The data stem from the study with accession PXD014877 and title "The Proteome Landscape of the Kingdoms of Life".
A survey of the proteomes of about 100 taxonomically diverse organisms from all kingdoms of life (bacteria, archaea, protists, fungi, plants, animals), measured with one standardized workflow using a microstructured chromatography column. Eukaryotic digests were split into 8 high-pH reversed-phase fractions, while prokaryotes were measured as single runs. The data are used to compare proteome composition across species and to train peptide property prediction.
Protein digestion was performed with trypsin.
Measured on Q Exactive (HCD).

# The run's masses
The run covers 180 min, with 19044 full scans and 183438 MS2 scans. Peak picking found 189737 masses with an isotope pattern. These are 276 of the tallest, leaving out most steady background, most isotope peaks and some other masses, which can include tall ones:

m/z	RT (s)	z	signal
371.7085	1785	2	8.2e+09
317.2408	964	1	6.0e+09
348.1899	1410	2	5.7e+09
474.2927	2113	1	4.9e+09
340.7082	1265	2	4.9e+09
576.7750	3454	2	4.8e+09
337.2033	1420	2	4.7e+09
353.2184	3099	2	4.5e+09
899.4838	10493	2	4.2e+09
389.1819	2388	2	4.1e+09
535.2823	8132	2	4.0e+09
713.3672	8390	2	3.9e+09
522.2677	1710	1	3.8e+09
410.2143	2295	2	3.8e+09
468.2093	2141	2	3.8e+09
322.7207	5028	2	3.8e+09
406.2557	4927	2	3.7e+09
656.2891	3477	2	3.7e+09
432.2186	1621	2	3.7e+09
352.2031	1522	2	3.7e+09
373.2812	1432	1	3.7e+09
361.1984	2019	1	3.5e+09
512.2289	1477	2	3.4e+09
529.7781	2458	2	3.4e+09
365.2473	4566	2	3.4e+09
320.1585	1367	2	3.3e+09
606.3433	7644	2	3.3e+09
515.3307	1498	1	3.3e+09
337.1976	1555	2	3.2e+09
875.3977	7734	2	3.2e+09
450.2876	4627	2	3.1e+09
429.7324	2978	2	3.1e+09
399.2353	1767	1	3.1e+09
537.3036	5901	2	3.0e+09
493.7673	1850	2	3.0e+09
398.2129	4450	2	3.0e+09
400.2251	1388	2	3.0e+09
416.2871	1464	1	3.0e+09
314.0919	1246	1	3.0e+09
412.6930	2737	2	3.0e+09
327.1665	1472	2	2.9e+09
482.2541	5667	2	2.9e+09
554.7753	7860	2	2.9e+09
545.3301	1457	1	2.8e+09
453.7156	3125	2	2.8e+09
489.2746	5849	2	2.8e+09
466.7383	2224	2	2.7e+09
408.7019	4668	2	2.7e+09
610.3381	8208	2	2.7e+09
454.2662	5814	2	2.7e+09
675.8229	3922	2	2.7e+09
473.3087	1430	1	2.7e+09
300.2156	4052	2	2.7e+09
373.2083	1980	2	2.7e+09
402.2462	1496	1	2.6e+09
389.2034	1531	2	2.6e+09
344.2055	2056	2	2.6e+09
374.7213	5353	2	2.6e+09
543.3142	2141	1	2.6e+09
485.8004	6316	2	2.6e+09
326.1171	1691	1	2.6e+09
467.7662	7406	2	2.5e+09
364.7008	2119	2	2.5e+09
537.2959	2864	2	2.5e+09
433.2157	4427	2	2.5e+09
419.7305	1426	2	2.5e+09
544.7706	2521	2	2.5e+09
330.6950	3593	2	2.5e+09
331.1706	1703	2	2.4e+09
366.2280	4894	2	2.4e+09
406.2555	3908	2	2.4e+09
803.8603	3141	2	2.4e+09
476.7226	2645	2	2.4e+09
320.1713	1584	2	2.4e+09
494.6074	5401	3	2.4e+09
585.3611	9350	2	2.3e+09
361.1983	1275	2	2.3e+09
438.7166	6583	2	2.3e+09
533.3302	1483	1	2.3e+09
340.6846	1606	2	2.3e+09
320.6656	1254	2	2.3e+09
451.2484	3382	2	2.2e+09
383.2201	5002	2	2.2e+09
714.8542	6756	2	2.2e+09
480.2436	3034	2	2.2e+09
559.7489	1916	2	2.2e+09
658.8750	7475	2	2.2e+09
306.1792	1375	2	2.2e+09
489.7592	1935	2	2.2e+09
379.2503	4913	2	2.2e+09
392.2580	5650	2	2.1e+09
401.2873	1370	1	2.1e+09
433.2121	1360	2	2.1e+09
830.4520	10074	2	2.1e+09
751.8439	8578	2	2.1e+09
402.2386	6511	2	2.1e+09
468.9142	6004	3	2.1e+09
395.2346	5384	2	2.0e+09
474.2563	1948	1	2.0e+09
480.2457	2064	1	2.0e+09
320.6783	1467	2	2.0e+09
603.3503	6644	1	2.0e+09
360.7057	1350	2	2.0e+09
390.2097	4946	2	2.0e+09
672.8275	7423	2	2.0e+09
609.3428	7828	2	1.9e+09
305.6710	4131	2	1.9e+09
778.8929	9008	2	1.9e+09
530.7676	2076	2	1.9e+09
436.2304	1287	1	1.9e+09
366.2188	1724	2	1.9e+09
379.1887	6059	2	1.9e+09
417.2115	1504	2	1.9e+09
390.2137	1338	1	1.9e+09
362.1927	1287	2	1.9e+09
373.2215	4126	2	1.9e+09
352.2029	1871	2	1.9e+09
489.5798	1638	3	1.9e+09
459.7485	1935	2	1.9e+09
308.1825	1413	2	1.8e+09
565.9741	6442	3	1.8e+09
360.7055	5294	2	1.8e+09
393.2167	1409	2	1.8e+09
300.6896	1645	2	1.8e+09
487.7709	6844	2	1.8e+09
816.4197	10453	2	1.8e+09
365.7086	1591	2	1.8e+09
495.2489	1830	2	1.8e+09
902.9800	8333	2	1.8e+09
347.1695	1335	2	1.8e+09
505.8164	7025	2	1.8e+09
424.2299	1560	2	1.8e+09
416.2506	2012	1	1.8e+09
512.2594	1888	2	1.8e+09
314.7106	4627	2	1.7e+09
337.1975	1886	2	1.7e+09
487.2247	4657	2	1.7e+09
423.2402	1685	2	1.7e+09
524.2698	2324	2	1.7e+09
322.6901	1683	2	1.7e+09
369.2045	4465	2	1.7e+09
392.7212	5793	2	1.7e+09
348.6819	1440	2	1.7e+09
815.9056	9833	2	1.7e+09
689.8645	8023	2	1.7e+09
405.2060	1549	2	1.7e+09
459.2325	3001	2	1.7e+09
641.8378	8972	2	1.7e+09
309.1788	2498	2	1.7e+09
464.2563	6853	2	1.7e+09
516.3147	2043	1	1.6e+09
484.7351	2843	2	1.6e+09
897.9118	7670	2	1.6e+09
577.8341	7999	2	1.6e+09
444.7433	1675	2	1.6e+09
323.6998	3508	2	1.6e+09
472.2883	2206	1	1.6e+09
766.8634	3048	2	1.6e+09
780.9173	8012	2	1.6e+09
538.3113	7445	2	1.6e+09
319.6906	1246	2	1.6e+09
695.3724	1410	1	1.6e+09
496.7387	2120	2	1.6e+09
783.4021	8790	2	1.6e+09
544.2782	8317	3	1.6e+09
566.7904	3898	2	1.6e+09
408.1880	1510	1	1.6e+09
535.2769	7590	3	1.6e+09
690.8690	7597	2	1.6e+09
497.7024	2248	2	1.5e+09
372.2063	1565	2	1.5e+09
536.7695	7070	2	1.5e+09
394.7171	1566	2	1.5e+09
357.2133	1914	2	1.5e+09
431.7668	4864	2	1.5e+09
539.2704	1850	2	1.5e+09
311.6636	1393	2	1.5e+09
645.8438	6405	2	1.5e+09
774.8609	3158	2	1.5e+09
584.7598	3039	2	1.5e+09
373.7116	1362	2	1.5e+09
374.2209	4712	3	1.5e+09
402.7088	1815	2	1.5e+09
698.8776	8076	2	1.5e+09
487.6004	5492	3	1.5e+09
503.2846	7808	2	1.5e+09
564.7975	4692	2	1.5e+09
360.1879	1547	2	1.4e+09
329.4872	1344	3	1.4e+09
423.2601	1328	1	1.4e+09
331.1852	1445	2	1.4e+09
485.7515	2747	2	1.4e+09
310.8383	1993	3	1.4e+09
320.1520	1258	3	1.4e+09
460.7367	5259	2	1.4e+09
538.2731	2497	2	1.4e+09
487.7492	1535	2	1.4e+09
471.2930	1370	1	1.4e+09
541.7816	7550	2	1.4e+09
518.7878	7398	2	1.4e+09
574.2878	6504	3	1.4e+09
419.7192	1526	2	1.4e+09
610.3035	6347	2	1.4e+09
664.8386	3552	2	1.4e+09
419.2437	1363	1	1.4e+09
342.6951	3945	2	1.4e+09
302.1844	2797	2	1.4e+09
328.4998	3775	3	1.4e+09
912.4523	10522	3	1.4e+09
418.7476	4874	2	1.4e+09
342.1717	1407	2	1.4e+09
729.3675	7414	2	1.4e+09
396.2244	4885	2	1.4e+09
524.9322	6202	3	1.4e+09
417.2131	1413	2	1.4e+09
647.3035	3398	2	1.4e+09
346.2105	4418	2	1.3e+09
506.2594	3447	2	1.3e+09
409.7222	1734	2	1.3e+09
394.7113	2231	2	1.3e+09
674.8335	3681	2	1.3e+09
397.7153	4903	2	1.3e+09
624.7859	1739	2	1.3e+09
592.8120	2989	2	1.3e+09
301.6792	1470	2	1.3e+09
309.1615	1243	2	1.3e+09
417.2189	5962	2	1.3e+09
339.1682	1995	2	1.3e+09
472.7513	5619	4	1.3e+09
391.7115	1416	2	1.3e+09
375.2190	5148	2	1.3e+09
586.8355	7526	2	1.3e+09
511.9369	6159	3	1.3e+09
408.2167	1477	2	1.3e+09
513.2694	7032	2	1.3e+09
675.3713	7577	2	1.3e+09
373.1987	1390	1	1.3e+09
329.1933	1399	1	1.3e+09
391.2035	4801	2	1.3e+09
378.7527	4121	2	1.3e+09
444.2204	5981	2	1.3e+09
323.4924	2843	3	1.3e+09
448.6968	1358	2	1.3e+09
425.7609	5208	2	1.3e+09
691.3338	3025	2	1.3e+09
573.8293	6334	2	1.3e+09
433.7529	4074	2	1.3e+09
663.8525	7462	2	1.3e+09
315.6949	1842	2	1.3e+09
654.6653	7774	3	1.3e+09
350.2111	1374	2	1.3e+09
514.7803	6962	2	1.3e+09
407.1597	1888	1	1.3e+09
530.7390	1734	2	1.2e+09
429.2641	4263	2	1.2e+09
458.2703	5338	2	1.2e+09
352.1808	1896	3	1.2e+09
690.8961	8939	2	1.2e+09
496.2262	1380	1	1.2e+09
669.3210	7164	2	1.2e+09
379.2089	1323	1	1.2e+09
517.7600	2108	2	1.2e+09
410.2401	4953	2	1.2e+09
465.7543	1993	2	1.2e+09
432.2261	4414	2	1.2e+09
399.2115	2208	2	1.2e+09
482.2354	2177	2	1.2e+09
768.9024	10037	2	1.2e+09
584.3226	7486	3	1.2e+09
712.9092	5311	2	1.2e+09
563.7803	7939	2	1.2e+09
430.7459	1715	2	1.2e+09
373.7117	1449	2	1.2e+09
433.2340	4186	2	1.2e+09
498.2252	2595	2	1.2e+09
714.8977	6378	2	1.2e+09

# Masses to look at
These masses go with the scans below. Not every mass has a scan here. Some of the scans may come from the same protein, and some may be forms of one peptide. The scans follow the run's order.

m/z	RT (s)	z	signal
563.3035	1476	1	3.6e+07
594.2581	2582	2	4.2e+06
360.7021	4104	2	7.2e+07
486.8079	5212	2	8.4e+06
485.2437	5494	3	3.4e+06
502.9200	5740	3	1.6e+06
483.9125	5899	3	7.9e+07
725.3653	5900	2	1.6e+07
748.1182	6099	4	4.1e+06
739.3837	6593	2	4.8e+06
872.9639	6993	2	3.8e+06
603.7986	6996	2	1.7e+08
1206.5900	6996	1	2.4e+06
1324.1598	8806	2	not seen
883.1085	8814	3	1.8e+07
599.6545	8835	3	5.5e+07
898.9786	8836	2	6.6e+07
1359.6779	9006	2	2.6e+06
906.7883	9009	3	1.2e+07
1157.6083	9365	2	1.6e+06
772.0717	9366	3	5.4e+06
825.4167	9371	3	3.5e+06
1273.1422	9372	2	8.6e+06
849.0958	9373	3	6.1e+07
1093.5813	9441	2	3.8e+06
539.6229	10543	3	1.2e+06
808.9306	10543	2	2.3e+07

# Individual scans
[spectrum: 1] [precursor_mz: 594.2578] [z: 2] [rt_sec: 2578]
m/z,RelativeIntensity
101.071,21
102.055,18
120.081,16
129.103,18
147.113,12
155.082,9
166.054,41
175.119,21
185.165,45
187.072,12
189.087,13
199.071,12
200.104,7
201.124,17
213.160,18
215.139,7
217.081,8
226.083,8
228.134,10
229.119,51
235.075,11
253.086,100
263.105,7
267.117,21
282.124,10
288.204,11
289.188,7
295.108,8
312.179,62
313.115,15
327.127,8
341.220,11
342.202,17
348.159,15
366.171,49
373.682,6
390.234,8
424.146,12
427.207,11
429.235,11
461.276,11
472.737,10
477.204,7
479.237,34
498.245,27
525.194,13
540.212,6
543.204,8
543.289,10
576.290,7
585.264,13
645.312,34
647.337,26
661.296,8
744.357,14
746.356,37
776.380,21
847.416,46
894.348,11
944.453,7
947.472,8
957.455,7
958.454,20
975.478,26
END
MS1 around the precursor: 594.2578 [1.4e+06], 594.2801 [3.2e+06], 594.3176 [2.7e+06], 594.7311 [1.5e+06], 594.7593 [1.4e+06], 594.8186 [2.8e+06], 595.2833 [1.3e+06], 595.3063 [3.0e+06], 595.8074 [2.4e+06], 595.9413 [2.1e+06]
Sequences that fit:
#1 ENS[Dehydrated]ETFADHR [0.50]
#2 E[Dehydrated]NSETFADHR [0.25]
#3 ENSE[Dehydrated]TFADHR [0.10]
Identified fragments, assuming the first: 175.119 = y1 +R; 312.179 = y2 +H; 427.207 = y3 +D; 498.245 = y4 +A; 645.312 = y5 +F; 746.356 = y6 +T; 373.682 = y6++; 313.115 = b3 +ENS[Dehydrated]; 543.204 = b5 +ET; 226.083 = b2-H2O; 295.108 = b3-H2O; 424.146 = b4-H2O; 525.194 = b5-H2O; 102.055 = a1; 120.081 = F immonium

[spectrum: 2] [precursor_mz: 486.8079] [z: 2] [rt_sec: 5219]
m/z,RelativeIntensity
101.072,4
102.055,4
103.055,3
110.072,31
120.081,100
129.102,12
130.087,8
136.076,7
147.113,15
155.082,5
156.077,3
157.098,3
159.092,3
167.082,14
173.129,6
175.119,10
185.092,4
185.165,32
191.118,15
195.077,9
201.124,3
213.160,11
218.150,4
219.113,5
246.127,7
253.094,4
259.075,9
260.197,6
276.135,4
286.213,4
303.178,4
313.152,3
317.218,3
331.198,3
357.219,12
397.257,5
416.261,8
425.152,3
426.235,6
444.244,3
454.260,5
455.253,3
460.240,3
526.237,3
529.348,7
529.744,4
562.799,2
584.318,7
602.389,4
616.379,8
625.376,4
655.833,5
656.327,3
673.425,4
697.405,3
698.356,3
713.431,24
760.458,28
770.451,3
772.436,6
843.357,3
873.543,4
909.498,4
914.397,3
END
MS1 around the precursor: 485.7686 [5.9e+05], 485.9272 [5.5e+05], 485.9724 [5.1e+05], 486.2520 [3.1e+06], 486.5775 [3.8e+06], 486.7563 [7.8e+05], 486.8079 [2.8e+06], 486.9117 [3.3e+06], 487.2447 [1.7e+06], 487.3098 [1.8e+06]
Sequences that fit:
#1 VLSAATIVAK [0.99]
Identified fragments: 147.113 = y1 +K; 218.150 = y2 +A; 317.218 = y3 +V; 602.389 = y6 +ATI; 673.425 = y7 +A; 760.458 = y8 +S; 873.543 = y9 +L; 213.160 = b2 +VL; 129.102 = y1-H2O; 130.087 = y1-NH3; 201.124 = y2-NH3; 185.165 = a2

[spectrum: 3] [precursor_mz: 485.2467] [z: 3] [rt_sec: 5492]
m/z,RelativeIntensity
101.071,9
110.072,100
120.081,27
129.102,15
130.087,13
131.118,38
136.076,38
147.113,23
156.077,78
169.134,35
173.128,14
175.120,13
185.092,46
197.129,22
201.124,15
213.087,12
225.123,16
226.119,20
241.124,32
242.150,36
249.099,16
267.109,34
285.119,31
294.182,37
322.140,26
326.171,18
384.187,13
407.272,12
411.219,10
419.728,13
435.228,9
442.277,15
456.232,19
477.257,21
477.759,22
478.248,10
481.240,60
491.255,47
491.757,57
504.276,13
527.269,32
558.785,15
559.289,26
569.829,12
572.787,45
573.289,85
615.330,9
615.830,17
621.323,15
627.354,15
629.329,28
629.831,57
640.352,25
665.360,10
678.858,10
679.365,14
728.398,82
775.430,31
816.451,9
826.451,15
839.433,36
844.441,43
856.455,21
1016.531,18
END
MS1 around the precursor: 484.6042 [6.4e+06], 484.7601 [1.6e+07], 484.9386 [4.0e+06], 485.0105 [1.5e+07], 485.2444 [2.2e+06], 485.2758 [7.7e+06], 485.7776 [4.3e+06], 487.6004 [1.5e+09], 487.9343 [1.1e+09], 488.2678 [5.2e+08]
Sequences that fit:
#1 DPPQW[Trp->Kynurenin]SVLAGHSR [0.75]
Identified fragments: 175.120 = y1 +R; 456.232 = y4 +GHS; 527.269 = y5 +A; 640.352 = y6 +L; 826.451 = y8 +SV; 1016.531 = y9 +W[Trp->Kynurenin]; 621.323 = y11++ +PQ; 213.087 = b2 +DP; 185.092 = a2; 101.071 = Q immonium; 110.072 = H immonium

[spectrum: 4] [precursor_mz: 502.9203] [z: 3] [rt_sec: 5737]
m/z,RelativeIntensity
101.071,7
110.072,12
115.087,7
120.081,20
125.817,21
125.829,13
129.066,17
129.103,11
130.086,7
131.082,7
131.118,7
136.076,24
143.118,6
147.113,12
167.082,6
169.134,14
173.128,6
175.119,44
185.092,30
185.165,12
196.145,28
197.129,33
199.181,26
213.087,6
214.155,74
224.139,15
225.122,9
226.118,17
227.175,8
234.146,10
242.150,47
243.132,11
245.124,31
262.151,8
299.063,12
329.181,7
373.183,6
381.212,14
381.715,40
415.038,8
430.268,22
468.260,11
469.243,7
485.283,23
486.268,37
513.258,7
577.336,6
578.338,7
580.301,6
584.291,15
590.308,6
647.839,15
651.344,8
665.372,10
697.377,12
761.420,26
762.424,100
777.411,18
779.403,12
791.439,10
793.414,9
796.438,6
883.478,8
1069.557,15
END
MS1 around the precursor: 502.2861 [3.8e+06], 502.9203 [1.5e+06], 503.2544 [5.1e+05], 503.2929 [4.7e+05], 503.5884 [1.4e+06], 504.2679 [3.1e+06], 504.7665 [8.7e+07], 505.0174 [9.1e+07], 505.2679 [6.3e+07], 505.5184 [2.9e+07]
Sequences that fit:
#1 DPPQWSVLAGH[Carbamidomethyl]SR [0.75]
Identified fragments: 175.119 = y1 +R; 262.151 = y2 +S; 513.258 = y4 +GH[Carbamidomethyl]; 584.291 = y5 +A; 697.377 = y6 +L; 796.438 = y7 +V; 883.478 = y8 +S; 1069.557 = y9 +W; 647.839 = y11++ +PQ; 213.087 = b2 +DP; 245.124 = y2-NH3; 590.308 = y10-H2O++; 185.092 = a2; 242.150 = int(LAG); 101.071 = Q immonium; 110.072 = H immonium

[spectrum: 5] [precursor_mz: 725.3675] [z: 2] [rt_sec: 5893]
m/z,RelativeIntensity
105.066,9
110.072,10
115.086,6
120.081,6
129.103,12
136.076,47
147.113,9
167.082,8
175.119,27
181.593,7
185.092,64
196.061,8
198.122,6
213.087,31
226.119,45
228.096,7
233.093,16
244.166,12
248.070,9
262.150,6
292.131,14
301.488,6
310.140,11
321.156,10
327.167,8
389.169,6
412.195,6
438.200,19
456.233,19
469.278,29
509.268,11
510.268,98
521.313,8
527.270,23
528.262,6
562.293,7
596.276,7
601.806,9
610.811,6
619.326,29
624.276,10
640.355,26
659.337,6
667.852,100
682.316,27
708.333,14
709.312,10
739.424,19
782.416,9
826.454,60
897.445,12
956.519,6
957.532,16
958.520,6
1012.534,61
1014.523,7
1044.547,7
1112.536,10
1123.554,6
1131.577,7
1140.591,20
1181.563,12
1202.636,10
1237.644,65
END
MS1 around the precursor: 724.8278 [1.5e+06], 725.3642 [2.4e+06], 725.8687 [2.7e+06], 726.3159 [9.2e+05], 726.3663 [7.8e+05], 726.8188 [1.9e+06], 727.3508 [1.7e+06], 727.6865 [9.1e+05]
Sequences that fit:
#1 DPPQWSVLAGHSR [0.99]
Identified fragments: 175.119 = y1 +R; 262.150 = y2 +S; 456.233 = y4 +GH; 527.270 = y5 +A; 640.355 = y6 +L; 739.424 = y7 +V; 826.454 = y8 +S; 1012.534 = y9 +W; 1140.591 = y10 +Q; 1237.644 = y11 +P; 619.326 = y11++; 667.852 = y12++ +P; 213.087 = b2 +DP; 310.140 = b3 +P; 438.200 = b4 +Q; 624.276 = b5 +W; 562.293 = y10-NH3++; 610.811 = y11-NH3++; 659.337 = y12-NH3++; 292.131 = b3-H2O; 185.092 = a2; 198.122 = int(PQ-CO); 226.119 = int(PQ); 412.195 = int(PQW); 110.072 = H immonium

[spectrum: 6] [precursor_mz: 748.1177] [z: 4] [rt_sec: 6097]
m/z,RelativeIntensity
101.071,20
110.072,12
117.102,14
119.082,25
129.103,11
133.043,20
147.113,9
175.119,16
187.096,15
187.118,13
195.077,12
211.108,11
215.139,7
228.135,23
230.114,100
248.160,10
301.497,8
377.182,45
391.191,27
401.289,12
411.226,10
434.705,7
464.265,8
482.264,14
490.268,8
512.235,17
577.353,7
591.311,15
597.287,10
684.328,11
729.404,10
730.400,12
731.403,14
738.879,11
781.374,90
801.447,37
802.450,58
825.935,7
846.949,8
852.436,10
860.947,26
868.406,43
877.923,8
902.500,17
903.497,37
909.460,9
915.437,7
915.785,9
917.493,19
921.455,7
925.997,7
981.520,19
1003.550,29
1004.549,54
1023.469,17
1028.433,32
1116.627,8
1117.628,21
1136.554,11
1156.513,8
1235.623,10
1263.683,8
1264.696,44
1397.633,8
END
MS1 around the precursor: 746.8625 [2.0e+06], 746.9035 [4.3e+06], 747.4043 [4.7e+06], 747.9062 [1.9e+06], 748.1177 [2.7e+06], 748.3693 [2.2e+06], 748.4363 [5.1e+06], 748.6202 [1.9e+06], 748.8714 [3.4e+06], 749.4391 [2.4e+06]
Sequences that fit:
#1 VQELGHGC[Carbamidomethyl]AALVTK[Carbamidomethyl]AGALQC[Carbamidomethyl]SPSDAYTK [0.70]
Identified fragments: 147.113 = y1 +K; 248.160 = y2 +T; 411.226 = y3 +Y; 482.264 = y4 +A; 597.287 = y5 +D; 684.328 = y6 +S; 781.374 = y7 +P; 391.191 = y7++; 868.406 = y8 +S; 434.705 = y8++; 1028.433 = y9 +C[Carbamidomethyl]; 1156.513 = y10 +Q; 1397.633 = y13 +GAL; 877.923 = y16++ +TK[Carbamidomethyl]A; 921.455 = y26+++; 228.135 = b2 +VQ; 1023.469 = b10; 512.235 = b10++; 1136.554 = b11 +L; 1235.623 = b12 +V; 860.947 = b17++; 917.493 = b18++ +L; 981.520 = b19++ +Q; 129.103 = y1-H2O; 211.108 = b2-NH3; 852.436 = b17-NH3++; 101.071 = Q immonium; 110.072 = H immonium; 133.043 = C(cam) immonium

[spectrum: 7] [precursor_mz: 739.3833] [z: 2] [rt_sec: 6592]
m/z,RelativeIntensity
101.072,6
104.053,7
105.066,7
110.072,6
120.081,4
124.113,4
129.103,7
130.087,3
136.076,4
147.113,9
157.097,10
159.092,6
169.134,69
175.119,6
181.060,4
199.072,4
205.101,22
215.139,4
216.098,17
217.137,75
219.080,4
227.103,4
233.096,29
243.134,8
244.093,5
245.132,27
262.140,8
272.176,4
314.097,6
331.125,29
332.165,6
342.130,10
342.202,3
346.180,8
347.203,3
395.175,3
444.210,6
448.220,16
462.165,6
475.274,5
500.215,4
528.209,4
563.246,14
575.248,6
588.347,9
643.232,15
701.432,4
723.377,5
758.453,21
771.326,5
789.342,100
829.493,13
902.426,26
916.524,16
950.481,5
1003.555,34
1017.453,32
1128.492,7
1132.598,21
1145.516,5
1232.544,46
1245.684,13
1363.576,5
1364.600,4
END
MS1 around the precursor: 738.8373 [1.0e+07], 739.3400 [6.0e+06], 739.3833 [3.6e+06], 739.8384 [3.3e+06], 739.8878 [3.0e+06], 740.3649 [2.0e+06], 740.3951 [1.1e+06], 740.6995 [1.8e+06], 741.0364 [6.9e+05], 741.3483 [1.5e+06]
Sequences that fit:
#1 TMLESSAGLIQTAR [0.90]
Identified fragments: 175.119 = y1 +R; 347.203 = y3 +TA; 588.347 = y5 +IQ; 701.432 = y6 +L; 758.453 = y7 +G; 829.493 = y8 +A; 916.524 = y9 +S; 1003.555 = y10 +S; 1132.598 = y11 +E; 1245.684 = y12 +L; 233.096 = b2 +TM; 346.180 = b3 +L; 205.101 = a2; 216.098 = int(SAG); 101.072 = Q immonium; 104.053 = M immonium

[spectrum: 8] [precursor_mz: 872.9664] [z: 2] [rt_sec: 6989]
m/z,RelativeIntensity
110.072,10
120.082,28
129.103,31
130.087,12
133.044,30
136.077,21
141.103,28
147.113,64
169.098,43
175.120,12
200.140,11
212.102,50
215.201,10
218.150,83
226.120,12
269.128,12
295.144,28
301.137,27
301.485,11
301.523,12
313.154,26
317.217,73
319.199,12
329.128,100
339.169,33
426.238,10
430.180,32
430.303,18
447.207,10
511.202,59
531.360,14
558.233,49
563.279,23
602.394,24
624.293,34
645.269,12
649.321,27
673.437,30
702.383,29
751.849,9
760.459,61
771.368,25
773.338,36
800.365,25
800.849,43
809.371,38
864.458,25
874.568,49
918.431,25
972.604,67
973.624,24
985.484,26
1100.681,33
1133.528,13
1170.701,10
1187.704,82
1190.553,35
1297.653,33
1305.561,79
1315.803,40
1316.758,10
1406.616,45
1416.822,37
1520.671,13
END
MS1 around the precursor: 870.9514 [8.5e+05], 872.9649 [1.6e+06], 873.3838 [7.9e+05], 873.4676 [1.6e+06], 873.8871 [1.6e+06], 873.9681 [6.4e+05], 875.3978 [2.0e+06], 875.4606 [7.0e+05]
Against scan 2, this peptide measures about 772.32 Da heavier. The peaks in common include that scan's y1, y2, y3, y6, y7 and y8. Moved by the same mass: scan 2's b2 to 985.484 (b9 here).
Sequences that fit:
#1 PAC[Carbamidomethyl]TQSQVLSAATIVAK [0.99]
Identified fragments: 147.113 = y1 +K; 218.150 = y2 +A; 317.217 = y3 +V; 430.303 = y4 +I; 531.360 = y5 +T; 602.394 = y6 +A; 673.437 = y7 +A; 760.459 = y8 +S; 972.604 = y10 +VL; 1100.681 = y11 +Q; 1187.704 = y12 +S; 1416.822 = y14 +TQ; 169.098 = b2 +PA; 329.128 = b3 +C[Carbamidomethyl]; 430.180 = b4 +T; 558.233 = b5 +Q; 645.269 = b6 +S; 773.338 = b7 +Q; 985.484 = b9 +VL; 129.103 = y1-H2O; 130.087 = y1-NH3; 200.140 = y2-H2O; 141.103 = a2; 301.137 = a3; 864.458 = precursor-NH3++; 133.044 = C(cam) immonium

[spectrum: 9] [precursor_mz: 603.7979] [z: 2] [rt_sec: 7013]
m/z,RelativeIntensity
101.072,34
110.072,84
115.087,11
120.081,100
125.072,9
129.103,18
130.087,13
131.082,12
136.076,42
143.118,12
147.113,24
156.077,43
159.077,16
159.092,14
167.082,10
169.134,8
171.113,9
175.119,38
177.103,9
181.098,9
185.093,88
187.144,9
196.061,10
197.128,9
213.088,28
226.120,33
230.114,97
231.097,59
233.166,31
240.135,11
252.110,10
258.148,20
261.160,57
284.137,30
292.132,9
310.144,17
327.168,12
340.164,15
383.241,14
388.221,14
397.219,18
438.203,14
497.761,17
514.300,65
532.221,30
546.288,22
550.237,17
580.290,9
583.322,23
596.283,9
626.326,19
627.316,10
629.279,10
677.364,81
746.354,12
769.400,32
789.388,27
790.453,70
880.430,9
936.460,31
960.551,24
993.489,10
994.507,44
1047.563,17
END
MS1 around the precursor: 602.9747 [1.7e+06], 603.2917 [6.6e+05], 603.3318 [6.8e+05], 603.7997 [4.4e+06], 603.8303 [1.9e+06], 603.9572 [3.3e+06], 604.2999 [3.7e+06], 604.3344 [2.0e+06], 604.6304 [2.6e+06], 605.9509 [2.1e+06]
Compared with scan 5, the neutral mass is about 243.14 Da lighter. The peaks in common include scan 5's b2, b3 and b4. Shifted by that mass, divided by the ion's charge: scan 5's y5 to 284.137 (y3 here), y6 to 397.219 (y4 here), y8 to 583.322 (y6 here), y9 to 769.400 (y7 here), y11++ to 497.761 (y9++ here).
Sequences that fit:
#1 DPPQWSVLAGH [0.99]
Identified fragments: 156.077 = y1 +H; 284.137 = y3 +AG; 397.219 = y4 +L; 583.322 = y6 +SV; 769.400 = y7 +W; 497.761 = y9++ +PQ; 546.288 = y10++ +P; 213.088 = b2 +DP; 310.144 = b3 +P; 438.203 = b4 +Q; 994.507 = b9; 880.430 = y8-NH3; 292.132 = b3-H2O; 185.093 = a2; 596.283 = int(PPQWS); 101.072 = Q immonium; 110.072 = H immonium; 159.092 = W immonium

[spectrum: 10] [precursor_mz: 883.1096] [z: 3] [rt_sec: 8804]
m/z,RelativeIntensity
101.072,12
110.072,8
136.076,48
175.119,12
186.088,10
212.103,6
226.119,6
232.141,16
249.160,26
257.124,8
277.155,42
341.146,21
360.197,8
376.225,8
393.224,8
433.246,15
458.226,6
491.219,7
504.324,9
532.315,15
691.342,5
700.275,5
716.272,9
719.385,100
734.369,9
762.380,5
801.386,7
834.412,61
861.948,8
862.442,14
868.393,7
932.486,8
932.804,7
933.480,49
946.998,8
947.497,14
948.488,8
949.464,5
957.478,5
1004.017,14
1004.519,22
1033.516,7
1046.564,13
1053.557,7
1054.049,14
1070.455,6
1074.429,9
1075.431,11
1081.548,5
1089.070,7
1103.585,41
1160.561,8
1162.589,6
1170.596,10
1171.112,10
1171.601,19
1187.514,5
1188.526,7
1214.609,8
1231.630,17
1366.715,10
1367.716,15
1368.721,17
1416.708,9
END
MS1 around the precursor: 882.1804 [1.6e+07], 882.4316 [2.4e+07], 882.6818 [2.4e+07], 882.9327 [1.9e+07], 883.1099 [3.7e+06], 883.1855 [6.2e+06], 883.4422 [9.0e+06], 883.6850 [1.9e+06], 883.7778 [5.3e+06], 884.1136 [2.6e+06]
Sequences that fit:
#1 YLVGVSDPNSQAGQQGLVDPTQFAR [0.99]
Identified fragments: 175.119 = y1 +R; 393.224 = y3 +FA; 719.385 = y6 +PTQ; 360.197 = y6++; 834.412 = y7 +D; 933.480 = y8 +V; 1046.564 = y9 +L; 1103.585 = y10 +G; 957.478 = y18++; 277.155 = b2 +YL; 376.225 = b3 +V; 433.246 = b4 +G; 532.315 = b5 +V; 734.369 = b7 +SD; 1160.561 = b11; 1214.609 = y11-NH3; 249.160 = a2; 186.088 = int(GQ); 212.103 = int(PN); 257.124 = int(QQ); 101.072 = Q immonium; 136.076 = Y immonium

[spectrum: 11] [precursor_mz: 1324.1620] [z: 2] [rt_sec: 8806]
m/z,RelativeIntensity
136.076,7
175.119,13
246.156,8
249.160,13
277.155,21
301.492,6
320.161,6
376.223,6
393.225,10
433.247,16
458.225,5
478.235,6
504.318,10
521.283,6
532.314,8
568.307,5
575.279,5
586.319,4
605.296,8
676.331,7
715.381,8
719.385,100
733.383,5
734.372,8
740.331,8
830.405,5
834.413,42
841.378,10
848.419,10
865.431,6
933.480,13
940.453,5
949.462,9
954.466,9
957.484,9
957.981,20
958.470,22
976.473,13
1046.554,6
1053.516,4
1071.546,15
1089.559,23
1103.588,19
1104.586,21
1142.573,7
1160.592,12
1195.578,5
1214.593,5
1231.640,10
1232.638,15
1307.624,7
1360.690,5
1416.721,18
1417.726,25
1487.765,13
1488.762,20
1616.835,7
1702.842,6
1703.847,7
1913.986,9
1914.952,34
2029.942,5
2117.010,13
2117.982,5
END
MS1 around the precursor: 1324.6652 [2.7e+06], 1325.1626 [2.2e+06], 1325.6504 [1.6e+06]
The same neutral mass as scan 10, in a different charge state and at about the same time. Recurring here: that scan's y1, y3, y6, y7, y8, y9, y10 and y18++.
Sequences that fit:
#1 YLVGVSDPNSQAGQQGLVDPTQFAR [0.98]
Identified fragments: 175.119 = y1 +R; 246.156 = y2 +A; 393.225 = y3 +F; 521.283 = y4 +Q; 719.385 = y6 +PT; 834.413 = y7 +D; 933.480 = y8 +V; 1046.554 = y9 +L; 1103.588 = y10 +G; 1231.640 = y11 +Q; 1416.721 = y13 +GQ; 1487.765 = y14 +A; 1702.842 = y16 +SQ; 957.484 = y18++ +PN; 277.155 = b2 +YL; 376.223 = b3 +V; 433.247 = b4 +G; 532.314 = b5 +V; 734.372 = b7 +SD; 249.160 = a2; 504.318 = a5; 136.076 = Y immonium; 957.981 = y18++ iso1; 1104.586 = y10 iso1; 1417.726 = y13 iso1; 1488.762 = y14 iso1; 1703.847 = y16 iso1

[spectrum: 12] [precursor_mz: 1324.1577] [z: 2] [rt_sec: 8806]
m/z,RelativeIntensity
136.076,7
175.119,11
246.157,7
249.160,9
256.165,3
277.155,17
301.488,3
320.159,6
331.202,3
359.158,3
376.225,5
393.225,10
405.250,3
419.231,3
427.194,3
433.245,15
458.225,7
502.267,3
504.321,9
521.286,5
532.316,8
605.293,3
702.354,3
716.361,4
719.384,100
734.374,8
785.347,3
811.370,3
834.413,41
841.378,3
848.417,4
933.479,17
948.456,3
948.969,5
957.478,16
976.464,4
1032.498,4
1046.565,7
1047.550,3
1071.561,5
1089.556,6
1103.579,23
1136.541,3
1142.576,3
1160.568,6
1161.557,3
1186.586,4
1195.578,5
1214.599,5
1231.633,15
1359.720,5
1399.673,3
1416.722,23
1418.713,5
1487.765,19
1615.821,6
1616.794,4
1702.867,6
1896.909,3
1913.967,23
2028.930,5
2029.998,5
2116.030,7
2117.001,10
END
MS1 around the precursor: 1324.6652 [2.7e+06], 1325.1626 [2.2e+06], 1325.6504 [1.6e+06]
The same neutral mass as scan 10, at another charge and at about the same time. Recurring here: that scan's y1, y3, y6, y7, y8, y9, y10 and y18++.
Sequences that fit:
#1 YLVGVSDPNSQAGQQGLVDPTQFAR [0.99]
Identified fragments: 175.119 = y1 +R; 246.157 = y2 +A; 393.225 = y3 +F; 521.286 = y4 +Q; 719.384 = y6 +PT; 834.413 = y7 +D; 933.479 = y8 +V; 1046.565 = y9 +L; 1103.579 = y10 +G; 1231.633 = y11 +Q; 1359.720 = y12 +Q; 1416.722 = y13 +G; 1487.765 = y14 +A; 1615.821 = y15 +Q; 1702.867 = y16 +S; 1913.967 = y18 +PN; 957.478 = y18++; 2116.030 = y20 +SD; 1136.541 = y22++ +GV; 277.155 = b2 +YL; 376.225 = b3 +V; 433.245 = b4 +G; 532.316 = b5 +V; 734.374 = b7 +SD; 1032.498 = b10 +PNS; 1160.568 = b11 +Q; 702.354 = y6-NH3; 1896.909 = y18-NH3; 948.969 = y18-NH3++; 716.361 = b7-H2O; 249.160 = a2; 405.250 = a4; 504.321 = a5; 256.165 = int(VGV); 359.158 = int(GVSD); 427.194 = int(PNSQ); 136.076 = Y immonium

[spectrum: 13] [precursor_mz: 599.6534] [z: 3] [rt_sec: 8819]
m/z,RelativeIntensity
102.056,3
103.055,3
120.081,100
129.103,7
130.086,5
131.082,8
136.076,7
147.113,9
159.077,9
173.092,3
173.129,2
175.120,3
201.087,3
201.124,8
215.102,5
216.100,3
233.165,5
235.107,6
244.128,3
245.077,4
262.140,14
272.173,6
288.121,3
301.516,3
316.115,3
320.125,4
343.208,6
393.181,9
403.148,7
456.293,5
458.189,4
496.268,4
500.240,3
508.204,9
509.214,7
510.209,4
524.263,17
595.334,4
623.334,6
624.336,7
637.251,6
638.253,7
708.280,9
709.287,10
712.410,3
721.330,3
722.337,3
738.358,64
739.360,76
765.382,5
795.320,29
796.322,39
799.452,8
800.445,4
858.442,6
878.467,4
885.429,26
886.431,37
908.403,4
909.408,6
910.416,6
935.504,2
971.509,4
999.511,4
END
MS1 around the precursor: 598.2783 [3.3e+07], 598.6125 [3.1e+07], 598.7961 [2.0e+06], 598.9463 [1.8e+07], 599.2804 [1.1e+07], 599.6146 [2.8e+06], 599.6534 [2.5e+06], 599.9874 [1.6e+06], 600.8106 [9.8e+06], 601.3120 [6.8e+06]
Sequences that fit:
#1 EVDQASLAAISQQLAPR [0.90]
Identified fragments: 175.120 = y1 +R; 272.173 = y2 +P; 343.208 = y3 +A; 456.293 = y4 +L; 712.410 = y6 +QQ; 799.452 = y7 +S; 885.429 = b9; 102.056 = a1; 201.124 = a2
Probable co-eluting peptide: RFGYVDFLSAEDMDK/3 at m/z 598.28, with 147.113 = y1; 262.140 = y2; 393.181 = y3; 508.204 = y4; 524.263 = b4; 623.334 = b5; 637.251 = y5; 738.358 = b6; 795.320 = y7; 908.403 = y8

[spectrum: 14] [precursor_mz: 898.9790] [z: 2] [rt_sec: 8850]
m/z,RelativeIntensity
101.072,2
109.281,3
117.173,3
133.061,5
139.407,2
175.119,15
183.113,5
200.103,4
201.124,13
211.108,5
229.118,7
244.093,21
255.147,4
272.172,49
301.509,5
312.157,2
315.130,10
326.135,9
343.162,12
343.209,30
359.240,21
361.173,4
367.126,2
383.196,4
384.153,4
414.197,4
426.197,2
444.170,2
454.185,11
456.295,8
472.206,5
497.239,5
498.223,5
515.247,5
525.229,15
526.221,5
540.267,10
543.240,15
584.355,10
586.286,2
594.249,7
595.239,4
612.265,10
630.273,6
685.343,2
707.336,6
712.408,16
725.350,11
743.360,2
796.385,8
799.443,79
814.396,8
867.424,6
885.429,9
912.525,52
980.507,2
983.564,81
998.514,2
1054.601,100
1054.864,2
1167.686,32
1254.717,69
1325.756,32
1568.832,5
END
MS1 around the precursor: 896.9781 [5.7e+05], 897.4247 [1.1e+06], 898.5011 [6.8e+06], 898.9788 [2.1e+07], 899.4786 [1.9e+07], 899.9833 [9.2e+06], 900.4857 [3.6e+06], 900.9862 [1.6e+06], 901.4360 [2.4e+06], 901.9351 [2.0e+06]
The same neutral mass as scan 13, at another charge. Shared peaks include scan 13's b9, y1, y2, y3, y4, y6 and y7.
Sequences that fit:
#1 EVDQASLAAISQQLAPR [0.99]
Identified fragments: 175.119 = y1 +R; 272.172 = y2 +P; 343.209 = y3 +A; 456.295 = y4 +L; 584.355 = y5 +Q; 712.408 = y6 +Q; 799.443 = y7 +S; 912.525 = y8 +I; 983.564 = y9 +A; 1054.601 = y10 +A; 1167.686 = y11 +L; 1254.717 = y12 +S; 1325.756 = y13 +A; 1568.832 = y15 +DQ; 229.118 = b2 +EV; 472.206 = b4 +DQ; 543.240 = b5 +A; 630.273 = b6 +S; 743.360 = b7 +L; 814.396 = b8 +A; 885.429 = b9 +A; 998.514 = b10 +I; 255.147 = y2-NH3; 211.108 = b2-H2O; 326.135 = b3-H2O; 525.229 = b5-H2O; 526.221 = b5-NH3; 612.265 = b6-H2O; 725.350 = b7-H2O; 796.385 = b8-H2O; 867.424 = b9-H2O; 980.507 = b10-H2O; 201.124 = a2; 515.247 = a5; 200.103 = int(QA); 244.093 = int(DQ); 315.130 = int(DQA); 343.162 = int(VDQ); 414.197 = int(VDQA); 101.072 = Q immonium

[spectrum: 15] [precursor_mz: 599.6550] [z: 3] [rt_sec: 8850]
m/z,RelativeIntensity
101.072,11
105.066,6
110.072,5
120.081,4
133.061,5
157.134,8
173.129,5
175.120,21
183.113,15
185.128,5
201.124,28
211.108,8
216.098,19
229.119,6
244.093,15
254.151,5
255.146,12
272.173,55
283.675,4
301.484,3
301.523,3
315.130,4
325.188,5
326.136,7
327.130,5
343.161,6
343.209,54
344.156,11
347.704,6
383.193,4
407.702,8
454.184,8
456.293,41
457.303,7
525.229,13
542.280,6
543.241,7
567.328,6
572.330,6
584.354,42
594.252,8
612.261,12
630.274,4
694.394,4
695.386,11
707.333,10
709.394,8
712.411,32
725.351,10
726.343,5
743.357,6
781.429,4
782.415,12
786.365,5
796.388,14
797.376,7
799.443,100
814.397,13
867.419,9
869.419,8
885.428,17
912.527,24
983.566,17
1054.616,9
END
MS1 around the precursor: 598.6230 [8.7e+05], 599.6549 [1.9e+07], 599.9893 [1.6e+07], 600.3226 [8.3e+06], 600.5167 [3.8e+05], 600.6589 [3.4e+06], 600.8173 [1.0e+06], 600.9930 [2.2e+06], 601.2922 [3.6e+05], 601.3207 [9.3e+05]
The same neutral mass as scan 14, in a different charge state and at about the same time. Recurring here: that scan's y2, y3, y4, y5, y6, y7, y8 and y9.
Sequences that fit:
#1 EVDQASLAAISQQLAPR [0.99]
Identified fragments: 175.120 = y1 +R; 272.173 = y2 +P; 343.209 = y3 +A; 456.293 = y4 +L; 584.354 = y5 +Q; 712.411 = y6 +Q; 799.443 = y7 +S; 912.527 = y8 +I; 983.566 = y9 +A; 229.119 = b2 +EV; 543.241 = b5 +DQA; 630.274 = b6 +S; 743.357 = b7 +L; 814.397 = b8 +A; 885.428 = b9 +A; 255.146 = y2-NH3; 567.328 = y5-NH3; 695.386 = y6-NH3; 781.429 = y7-H2O; 782.415 = y7-NH3; 211.108 = b2-H2O; 326.136 = b3-H2O; 525.229 = b5-H2O; 612.261 = b6-H2O; 725.351 = b7-H2O; 796.388 = b8-H2O; 797.376 = b8-NH3; 867.419 = b9-H2O; 201.124 = a2; 157.134 = int(LA-CO); 185.128 = int(LA); 216.098 = int(SQ); 244.093 = int(DQ); 315.130 = int(DQA); 343.161 = int(VDQ); 344.156 = int(SQQ); 101.072 = Q immonium

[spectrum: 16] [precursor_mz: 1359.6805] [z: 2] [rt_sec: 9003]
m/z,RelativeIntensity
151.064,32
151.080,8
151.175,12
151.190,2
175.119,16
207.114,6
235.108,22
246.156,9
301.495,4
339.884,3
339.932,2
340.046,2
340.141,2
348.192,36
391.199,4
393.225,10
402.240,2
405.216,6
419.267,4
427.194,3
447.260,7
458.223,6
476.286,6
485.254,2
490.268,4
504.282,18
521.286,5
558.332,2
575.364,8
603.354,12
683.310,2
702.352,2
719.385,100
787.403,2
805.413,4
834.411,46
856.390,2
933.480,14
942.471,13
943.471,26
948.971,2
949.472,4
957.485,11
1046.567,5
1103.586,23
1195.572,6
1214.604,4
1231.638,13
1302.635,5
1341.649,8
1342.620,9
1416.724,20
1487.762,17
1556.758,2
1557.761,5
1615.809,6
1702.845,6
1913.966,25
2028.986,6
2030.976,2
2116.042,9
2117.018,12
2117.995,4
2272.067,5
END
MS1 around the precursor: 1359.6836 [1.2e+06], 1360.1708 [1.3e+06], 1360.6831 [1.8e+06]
Compared with scan 11, the neutral mass is about 71.04 Da heavier. Recurring here: scan 11's y8, y9, y10, y11, y13, y14, y16 and y18++. Shifted by that mass: scan 11's b2 to 348.192 (b3 here), b3 to 447.260 (b4 here), b4 to 504.282 (b5 here), b5 to 603.354 (b6 here), b7 to 805.413 (b8 here).
Sequences that fit:
#1 AYLVGVSDPNSQAGQQGLVDPTQFAR [0.99]
Identified fragments: 175.119 = y1 +R; 246.156 = y2 +A; 393.225 = y3 +F; 521.286 = y4 +Q; 719.385 = y6 +PT; 834.411 = y7 +D; 933.480 = y8 +V; 1046.567 = y9 +L; 1103.586 = y10 +G; 1231.638 = y11 +Q; 1416.724 = y13 +GQ; 1487.762 = y14 +A; 1615.809 = y15 +Q; 1702.845 = y16 +S; 1913.966 = y18 +PN; 957.485 = y18++; 2028.986 = y19 +D; 2116.042 = y20 +S; 2272.067 = y22 +GV; 235.108 = b2 +AY; 348.192 = b3 +L; 447.260 = b4 +V; 504.282 = b5 +G; 603.354 = b6 +V; 805.413 = b8 +SD; 1302.635 = b13; 702.352 = y6-NH3; 1214.604 = y11-NH3; 948.971 = y18-NH3++; 787.403 = b8-H2O; 1341.649 = b14-H2O; 1342.620 = b14-NH3; 207.114 = a2; 419.267 = a4; 476.286 = a5; 427.194 = int(PNSQ); 949.472 = y18-NH3++ iso1

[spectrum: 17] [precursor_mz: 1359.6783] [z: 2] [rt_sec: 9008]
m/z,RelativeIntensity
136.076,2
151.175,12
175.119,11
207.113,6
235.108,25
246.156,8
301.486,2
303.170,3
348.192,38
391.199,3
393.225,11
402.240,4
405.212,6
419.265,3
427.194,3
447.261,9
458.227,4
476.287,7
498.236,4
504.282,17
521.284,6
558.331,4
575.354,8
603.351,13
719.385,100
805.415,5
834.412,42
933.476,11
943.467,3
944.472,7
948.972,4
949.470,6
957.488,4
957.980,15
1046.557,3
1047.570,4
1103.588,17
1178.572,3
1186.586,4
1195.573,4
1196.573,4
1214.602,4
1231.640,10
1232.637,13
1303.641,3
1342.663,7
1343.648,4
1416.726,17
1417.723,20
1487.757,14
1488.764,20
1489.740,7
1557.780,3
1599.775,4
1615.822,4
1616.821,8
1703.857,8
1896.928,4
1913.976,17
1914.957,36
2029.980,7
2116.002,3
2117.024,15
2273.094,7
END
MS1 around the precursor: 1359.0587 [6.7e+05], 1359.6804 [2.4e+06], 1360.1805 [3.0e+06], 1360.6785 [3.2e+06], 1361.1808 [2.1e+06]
Same precursor as scan 16 and at about the same time. Shared peaks include scan 16's y8, y9, y10, y11, y13, y14, y15 and y20.
Sequences that fit:
#1 AYLVGVSDPNSQAGQQGLVDPTQFAR [0.99]
Identified fragments: 175.119 = y1 +R; 246.156 = y2 +A; 393.225 = y3 +F; 521.284 = y4 +Q; 719.385 = y6 +PT; 834.412 = y7 +D; 933.476 = y8 +V; 1046.557 = y9 +L; 1103.588 = y10 +G; 1231.640 = y11 +Q; 1416.726 = y13 +GQ; 1487.757 = y14 +A; 1615.822 = y15 +Q; 2116.002 = y20; 235.108 = b2 +AY; 348.192 = b3 +L; 447.261 = b4 +V; 504.282 = b5 +G; 603.351 = b6 +V; 805.415 = b8 +SD; 1896.928 = y18-NH3; 948.972 = y18-NH3++; 207.113 = a2; 419.265 = a4; 476.287 = a5; 575.354 = a6; 427.194 = int(PNSQ); 136.076 = Y immonium; 949.470 = y18-NH3++ iso1; 1047.570 = y9 iso1; 1232.637 = y11 iso1; 1417.723 = y13 iso1; 1488.764 = y14 iso1

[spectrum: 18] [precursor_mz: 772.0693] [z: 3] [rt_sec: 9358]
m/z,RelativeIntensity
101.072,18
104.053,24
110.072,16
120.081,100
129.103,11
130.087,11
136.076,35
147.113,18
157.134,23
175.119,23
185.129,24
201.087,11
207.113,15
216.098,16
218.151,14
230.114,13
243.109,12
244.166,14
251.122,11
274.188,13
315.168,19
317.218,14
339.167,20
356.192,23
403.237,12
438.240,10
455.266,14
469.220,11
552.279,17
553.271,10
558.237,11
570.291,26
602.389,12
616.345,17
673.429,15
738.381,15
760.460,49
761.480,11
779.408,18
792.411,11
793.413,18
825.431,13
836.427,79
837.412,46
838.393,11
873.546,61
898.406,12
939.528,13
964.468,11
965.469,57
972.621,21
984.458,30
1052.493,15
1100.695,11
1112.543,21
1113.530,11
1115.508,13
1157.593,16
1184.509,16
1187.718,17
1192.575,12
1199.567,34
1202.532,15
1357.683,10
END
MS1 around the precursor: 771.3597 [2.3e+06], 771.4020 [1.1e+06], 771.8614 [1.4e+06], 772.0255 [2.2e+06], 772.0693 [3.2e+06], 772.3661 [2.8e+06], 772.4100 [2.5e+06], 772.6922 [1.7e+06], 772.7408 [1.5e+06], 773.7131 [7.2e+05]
Relative to scan 8, the neutral mass is about 569.27 Da heavier. Recurring here: that scan's y1, y2, y3, y6, y7, y8, y10 and y12. Shifted by that mass: that scan's b2 to 738.381 (b7 here), b3 to 898.406 (b8 here).
Sequences that fit:
#1 QNLVDPAC[Carbamidomethyl]TQSQVLSAATIVAK [0.90]
Identified fragments: 147.113 = y1 +K; 218.151 = y2 +A; 317.218 = y3 +V; 602.389 = y6 +ATI; 673.429 = y7 +A; 760.460 = y8 +S; 873.546 = y9 +L; 972.621 = y10 +V; 1187.718 = y12 +SQ; 243.109 = b2 +QN; 356.192 = b3 +L; 455.266 = b4 +V; 570.291 = b5 +D; 738.381 = b7 +PA; 898.406 = b8 +C[Carbamidomethyl]; 129.103 = y1-H2O; 130.087 = y1-NH3; 339.167 = b3-NH3; 438.240 = b4-NH3; 552.279 = b5-H2O; 553.271 = b5-NH3; 101.072 = a1; 230.114 = int(SAA); 315.168 = int(SQV); 558.237 = int(PAC[Carbamidomethyl]TQ)

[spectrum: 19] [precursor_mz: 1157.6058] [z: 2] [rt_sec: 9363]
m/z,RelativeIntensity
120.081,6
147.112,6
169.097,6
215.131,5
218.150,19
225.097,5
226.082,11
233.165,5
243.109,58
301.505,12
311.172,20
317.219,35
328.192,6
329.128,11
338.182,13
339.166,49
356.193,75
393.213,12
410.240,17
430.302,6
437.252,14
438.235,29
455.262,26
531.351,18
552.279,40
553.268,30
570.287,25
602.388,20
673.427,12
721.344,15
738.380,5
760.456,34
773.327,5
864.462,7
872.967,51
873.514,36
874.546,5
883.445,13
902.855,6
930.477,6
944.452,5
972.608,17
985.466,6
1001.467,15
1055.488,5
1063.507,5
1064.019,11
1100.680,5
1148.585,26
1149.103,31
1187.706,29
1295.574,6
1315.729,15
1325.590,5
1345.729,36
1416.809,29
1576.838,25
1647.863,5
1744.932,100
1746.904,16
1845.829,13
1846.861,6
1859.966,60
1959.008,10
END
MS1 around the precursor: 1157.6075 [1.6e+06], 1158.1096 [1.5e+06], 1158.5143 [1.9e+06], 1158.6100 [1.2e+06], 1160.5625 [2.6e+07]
Same neutral mass as scan 18, at another charge and at about the same time. The peaks in common include that scan's y1, y2, y3, y6, y7, y8, y10 and y12.
Sequences that fit:
#1 QNLVDPAC[Carbamidomethyl]TQSQVLSAATIVAK [0.99]
Identified fragments: 147.112 = y1 +K; 218.150 = y2 +A; 317.219 = y3 +V; 430.302 = y4 +I; 531.351 = y5 +T; 602.388 = y6 +A; 673.427 = y7 +A; 760.456 = y8 +S; 972.608 = y10 +VL; 1100.680 = y11 +Q; 1187.706 = y12 +S; 1416.809 = y14 +TQ; 1576.838 = y15 +C[Carbamidomethyl]; 1647.863 = y16 +A; 1744.932 = y17 +P; 872.967 = y17++; 1859.966 = y18 +D; 930.477 = y18++; 1959.008 = y19 +V; 243.109 = b2 +QN; 356.193 = b3 +L; 455.262 = b4 +V; 570.287 = b5 +D; 738.380 = b7 +PA; 864.462 = y17-NH3++; 225.097 = b2-H2O; 226.082 = b2-NH3; 338.182 = b3-H2O; 339.166 = b3-NH3; 437.252 = b4-H2O; 438.235 = b4-NH3; 552.279 = b5-H2O; 553.268 = b5-NH3; 721.344 = b7-NH3; 1325.590 = b12-NH3; 1149.103 = precursor-NH3++; 169.097 = int(PA); 329.128 = int(PAC[Carbamidomethyl])

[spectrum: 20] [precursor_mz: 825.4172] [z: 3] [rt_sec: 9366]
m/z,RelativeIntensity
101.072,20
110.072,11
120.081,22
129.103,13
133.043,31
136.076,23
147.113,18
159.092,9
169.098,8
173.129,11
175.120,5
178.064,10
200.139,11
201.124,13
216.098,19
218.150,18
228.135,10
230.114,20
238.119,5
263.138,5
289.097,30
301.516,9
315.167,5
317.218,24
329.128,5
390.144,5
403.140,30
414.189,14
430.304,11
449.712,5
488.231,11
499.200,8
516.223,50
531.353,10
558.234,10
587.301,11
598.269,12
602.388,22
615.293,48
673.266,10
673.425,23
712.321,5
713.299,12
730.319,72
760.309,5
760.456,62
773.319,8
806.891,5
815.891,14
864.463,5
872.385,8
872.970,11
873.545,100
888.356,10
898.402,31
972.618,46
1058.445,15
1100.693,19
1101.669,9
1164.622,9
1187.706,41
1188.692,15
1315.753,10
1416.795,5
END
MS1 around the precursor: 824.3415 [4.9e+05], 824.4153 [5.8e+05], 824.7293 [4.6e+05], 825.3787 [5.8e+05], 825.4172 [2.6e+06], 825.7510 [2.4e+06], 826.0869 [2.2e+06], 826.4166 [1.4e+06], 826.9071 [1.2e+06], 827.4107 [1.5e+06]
Relative to scan 19, the neutral mass is about 160.03 Da heavier. The peaks in common include scan 19's y5, y6, y7, y8, y10, y12, y14 and y17++. Moved by the same mass: that scan's b2 to 403.140 (b3 here), b3 to 516.223 (b4 here), b4 to 615.293 (b5 here), b5 to 730.319 (b6 here), b7 to 898.402 (b8 here).
Sequences that fit:
#1 C[Carbamidomethyl]QNLVDPAC[Carbamidomethyl]TQSQVLSAATIVAK [0.99]
Identified fragments: 147.113 = y1 +K; 218.150 = y2 +A; 317.218 = y3 +V; 430.304 = y4 +I; 531.353 = y5 +T; 602.388 = y6 +A; 673.425 = y7 +A; 760.456 = y8 +S; 873.545 = y9 +L; 972.618 = y10 +V; 1187.706 = y12 +SQ; 1315.753 = y13 +Q; 1416.795 = y14 +T; 872.970 = y17++ +PAC[Carbamidomethyl]; 289.097 = b2 +C[Carbamidomethyl]Q; 403.140 = b3 +N; 516.223 = b4 +L; 615.293 = b5 +V; 730.319 = b6 +D; 898.402 = b8 +PA; 1058.445 = b9 +C[Carbamidomethyl]; 129.103 = y1-H2O; 200.139 = y2-H2O; 201.124 = y2-NH3; 864.463 = y17-NH3++; 499.200 = b4-NH3; 598.269 = b5-NH3; 713.299 = b6-NH3; 133.043 = a1; 488.231 = a4; 587.301 = a5; 169.098 = int(PA); 216.098 = int(QS); 228.135 = int(NL); 230.114 = int(TQ); 315.167 = int(SQV); 329.128 = int(PAC[Carbamidomethyl]); 390.144 = int(C[Carbamidomethyl]TQ); 558.234 = int(PAC[Carbamidomethyl]TQ); 101.072 = Q immonium

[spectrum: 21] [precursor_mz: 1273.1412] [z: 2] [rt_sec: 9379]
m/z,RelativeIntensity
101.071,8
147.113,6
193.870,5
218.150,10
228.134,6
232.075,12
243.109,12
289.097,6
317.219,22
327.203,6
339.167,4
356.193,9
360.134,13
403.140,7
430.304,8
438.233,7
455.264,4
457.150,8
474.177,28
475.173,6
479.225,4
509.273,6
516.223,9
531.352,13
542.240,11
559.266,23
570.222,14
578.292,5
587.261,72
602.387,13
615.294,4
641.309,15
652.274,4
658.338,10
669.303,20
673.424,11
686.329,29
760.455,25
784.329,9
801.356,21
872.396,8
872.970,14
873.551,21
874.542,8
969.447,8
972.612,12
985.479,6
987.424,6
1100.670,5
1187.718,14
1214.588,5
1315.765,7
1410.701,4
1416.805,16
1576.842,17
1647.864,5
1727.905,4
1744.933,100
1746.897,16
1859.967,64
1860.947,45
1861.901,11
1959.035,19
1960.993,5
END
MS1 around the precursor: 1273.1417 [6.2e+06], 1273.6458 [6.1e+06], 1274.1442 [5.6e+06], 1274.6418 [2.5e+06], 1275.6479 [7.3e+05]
Relative to scan 20, this peptide measures about 71.04 Da heavier. The two peak together, so the shorter may have broken off the longer in the ion source. Recurring here: that scan's y6, y7, y8, y9, y10, y13, y14 and y17++. Shifted by that mass: scan 20's b2 to 360.134 (b3 here), b3 to 474.177 (b4 here), b4 to 587.261 (b5 here), b5 to 686.329 (b6 here), b6 to 801.356 (b7 here).
Sequences that fit:
#1 AC[Carbamidomethyl]QNLVDPAC[Carbamidomethyl]TQSQVLSAATIVAK [0.99]
Identified fragments: 147.113 = y1 +K; 218.150 = y2 +A; 317.219 = y3 +V; 430.304 = y4 +I; 531.352 = y5 +T; 602.387 = y6 +A; 673.424 = y7 +A; 760.455 = y8 +S; 873.551 = y9 +L; 972.612 = y10 +V; 1100.670 = y11 +Q; 1315.765 = y13 +QS; 1416.805 = y14 +T; 1576.842 = y15 +C[Carbamidomethyl]; 1647.864 = y16 +A; 1744.933 = y17 +P; 872.970 = y17++; 1859.967 = y18 +D; 1959.035 = y19 +V; 232.075 = b2 +AC[Carbamidomethyl]; 360.134 = b3 +Q; 474.177 = b4 +N; 587.261 = b5 +L; 686.329 = b6 +V; 801.356 = b7 +D; 969.447 = b9 +PA; 1727.905 = y17-NH3; 457.150 = b4-NH3; 669.303 = b6-NH3; 784.329 = b7-NH3; 559.266 = a5; 658.338 = a6; 228.134 = int(NL); 243.109 = int(QN); 289.097 = int(C[Carbamidomethyl]Q); 327.203 = int(NLV); 356.193 = int(QNL); 403.140 = int(C[Carbamidomethyl]QN); 455.264 = int(QNLV); 516.223 = int(C[Carbamidomethyl]QNL); 101.071 = Q immonium

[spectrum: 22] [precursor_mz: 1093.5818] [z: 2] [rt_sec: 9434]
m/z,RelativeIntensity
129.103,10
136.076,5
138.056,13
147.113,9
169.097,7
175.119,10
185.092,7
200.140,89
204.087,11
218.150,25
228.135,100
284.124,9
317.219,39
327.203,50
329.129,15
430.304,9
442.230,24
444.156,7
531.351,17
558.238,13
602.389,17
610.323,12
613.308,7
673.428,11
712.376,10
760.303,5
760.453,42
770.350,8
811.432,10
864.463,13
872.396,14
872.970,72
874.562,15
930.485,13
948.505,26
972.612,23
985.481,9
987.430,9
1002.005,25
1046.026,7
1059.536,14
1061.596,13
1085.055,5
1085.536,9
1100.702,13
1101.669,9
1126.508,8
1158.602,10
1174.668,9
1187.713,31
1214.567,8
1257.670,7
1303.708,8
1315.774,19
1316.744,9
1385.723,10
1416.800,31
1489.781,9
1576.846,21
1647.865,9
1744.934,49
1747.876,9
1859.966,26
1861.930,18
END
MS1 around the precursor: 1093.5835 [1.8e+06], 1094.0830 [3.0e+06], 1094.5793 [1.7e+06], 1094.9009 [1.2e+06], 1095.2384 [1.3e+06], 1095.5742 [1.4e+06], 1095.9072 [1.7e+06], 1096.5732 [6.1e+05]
Compared with scan 18, this peptide measures about 128.04 Da lighter. Recurring here: that scan's y1, y2, y3, y6, y7, y8, y10 and y12.
Sequences that fit:
#1 NLVDPAC[Carbamidomethyl]TQSQVLSAATIVAK [0.99]
Identified fragments: 147.113 = y1 +K; 218.150 = y2 +A; 317.219 = y3 +V; 430.304 = y4 +I; 531.351 = y5 +T; 602.389 = y6 +A; 673.428 = y7 +A; 760.453 = y8 +S; 972.612 = y10 +VL; 1187.713 = y12 +SQ; 1315.774 = y13 +Q; 1416.800 = y14 +T; 1576.846 = y15 +C[Carbamidomethyl]; 1647.865 = y16 +A; 1744.934 = y17 +P; 872.970 = y17++; 1859.966 = y18 +D; 930.485 = y18++; 228.135 = b2 +NL; 327.203 = b3 +V; 442.230 = b4 +D; 610.323 = b6 +PA; 770.350 = b7 +C[Carbamidomethyl]; 129.103 = y1-H2O; 864.463 = y17-NH3++; 200.140 = a2; 1085.055 = precursor-NH3++; 169.097 = int(PA); 284.124 = int(DPA); 329.129 = int(PAC[Carbamidomethyl]); 444.156 = int(DPAC[Carbamidomethyl]); 558.238 = int(PAC[Carbamidomethyl]TQ)

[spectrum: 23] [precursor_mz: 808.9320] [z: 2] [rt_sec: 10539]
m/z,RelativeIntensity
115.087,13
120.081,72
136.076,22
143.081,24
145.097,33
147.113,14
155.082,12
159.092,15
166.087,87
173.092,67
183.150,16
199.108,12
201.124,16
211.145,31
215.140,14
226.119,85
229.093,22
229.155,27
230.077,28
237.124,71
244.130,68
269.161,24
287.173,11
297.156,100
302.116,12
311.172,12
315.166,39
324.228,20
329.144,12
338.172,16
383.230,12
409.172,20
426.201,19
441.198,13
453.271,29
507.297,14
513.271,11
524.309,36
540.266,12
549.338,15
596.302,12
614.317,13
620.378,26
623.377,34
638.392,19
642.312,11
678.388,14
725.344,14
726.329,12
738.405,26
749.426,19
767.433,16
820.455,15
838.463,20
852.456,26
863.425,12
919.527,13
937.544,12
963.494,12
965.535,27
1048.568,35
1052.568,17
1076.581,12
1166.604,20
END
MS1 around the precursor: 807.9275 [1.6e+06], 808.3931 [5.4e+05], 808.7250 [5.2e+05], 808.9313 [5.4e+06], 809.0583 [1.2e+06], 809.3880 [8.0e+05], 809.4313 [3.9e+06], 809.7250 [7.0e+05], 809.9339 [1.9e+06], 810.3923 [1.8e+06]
Sequences that fit:
#1 AATAPLIEAVDNLTAF [0.99]
Identified fragments: 166.087 = y1 +F; 237.124 = y2 +A; 338.172 = y3 +T; 143.081 = b2 +AA; 244.130 = b3 +T; 315.166 = b4 +A; 638.392 = b7 +PLI; 767.433 = b8 +E; 838.463 = b9 +A; 937.544 = b10 +V; 1052.568 = b11 +D; 1166.604 = b12 +N; 226.119 = b3-H2O; 297.156 = b4-H2O; 507.297 = b6-H2O; 620.378 = b7-H2O; 749.426 = b8-H2O; 820.455 = b9-H2O; 919.527 = b10-H2O; 115.087 = a2; 287.173 = a4; 145.097 = int(AT-CO); 155.082 = int(AT-H2O); 173.092 = int(AT); 183.150 = int(PL-CO); 211.145 = int(PL); 215.140 = int(LT); 230.077 = int(DN); 324.228 = int(PLI); 329.144 = int(VDN); 383.230 = int(TAPL); 453.271 = int(PLIE); 524.309 = int(PLIEA); 623.377 = int(PLIEAV); 120.081 = F immonium

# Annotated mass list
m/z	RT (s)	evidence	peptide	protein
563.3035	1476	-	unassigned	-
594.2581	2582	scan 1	ENS[Dehydrated]ETFADHR (site uncertain)	TLN1 (or a close relative)
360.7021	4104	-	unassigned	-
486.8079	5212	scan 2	VLSAATIVAK	TLN1 (or a close relative)
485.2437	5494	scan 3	DPPQW[Trp->Kynurenin]SVLAGHSR (uncertain)	TLN1, if the peptide is right
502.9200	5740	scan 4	DPPQWSVLAGH[Carbamidomethyl]SR (uncertain)	TLN1, if the peptide is right
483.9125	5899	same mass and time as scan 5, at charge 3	DPPQWSVLAGHSR	TLN1
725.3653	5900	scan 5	DPPQWSVLAGHSR	TLN1
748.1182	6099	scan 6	VQELGHGC[Carbamidomethyl]AALVTK[Carbamidomethyl]AGALQC[Carbamidomethyl]SPSDAYTK (uncertain)	TLN1, if the peptide is right
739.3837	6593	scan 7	TMLESSAGLIQTAR	TLN1
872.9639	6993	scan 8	PAC[Carbamidomethyl]TQSQVLSAATIVAK	TLN1
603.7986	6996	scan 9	DPPQWSVLAGH	TLN1
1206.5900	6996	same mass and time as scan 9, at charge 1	DPPQWSVLAGH	TLN1
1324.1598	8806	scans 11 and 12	YLVGVSDPNSQAGQQGLVDPTQFAR	TLN1
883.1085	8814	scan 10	YLVGVSDPNSQAGQQGLVDPTQFAR	TLN1
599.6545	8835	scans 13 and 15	EVDQASLAAISQQLAPR	TLN1
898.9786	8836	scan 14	EVDQASLAAISQQLAPR	TLN1
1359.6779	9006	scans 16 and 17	AYLVGVSDPNSQAGQQGLVDPTQFAR	TLN1
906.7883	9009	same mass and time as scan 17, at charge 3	AYLVGVSDPNSQAGQQGLVDPTQFAR	TLN1
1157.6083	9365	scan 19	QNLVDPAC[Carbamidomethyl]TQSQVLSAATIVAK	TLN1
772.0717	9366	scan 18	QNLVDPAC[Carbamidomethyl]TQSQVLSAATIVAK	TLN1
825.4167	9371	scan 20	C[Carbamidomethyl]QNLVDPAC[Carbamidomethyl]TQSQVLSAATIVAK	TLN1
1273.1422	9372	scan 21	AC[Carbamidomethyl]QNLVDPAC[Carbamidomethyl]TQSQVLSAATIVAK	TLN1
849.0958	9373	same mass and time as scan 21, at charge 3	AC[Carbamidomethyl]QNLVDPAC[Carbamidomethyl]TQSQVLSAATIVAK	TLN1
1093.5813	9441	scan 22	NLVDPAC[Carbamidomethyl]TQSQVLSAATIVAK	TLN1
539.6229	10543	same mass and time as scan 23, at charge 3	AATAPLIEAVDNLTAF	TLN1
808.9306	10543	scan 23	AATAPLIEAVDNLTAF	TLN1

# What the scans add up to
- Scans 1, 2, 5, 7, 8, 9, 10, 11, 12, 13, 14, 15, 16, 17, 18, 19, 20, 21, 22 and 23: 14 peptides of Talin-1 (TLN1, P54939). These scans cover residues 1443-1468, 1476-1499, 1559-1574, 1604-1617, 1625-1637, 1673-1689 and 2006-2015 of its 2541 residues. 2 of the peptides could also come from a close relative. Scans 3, 4 and 6 may belong here too.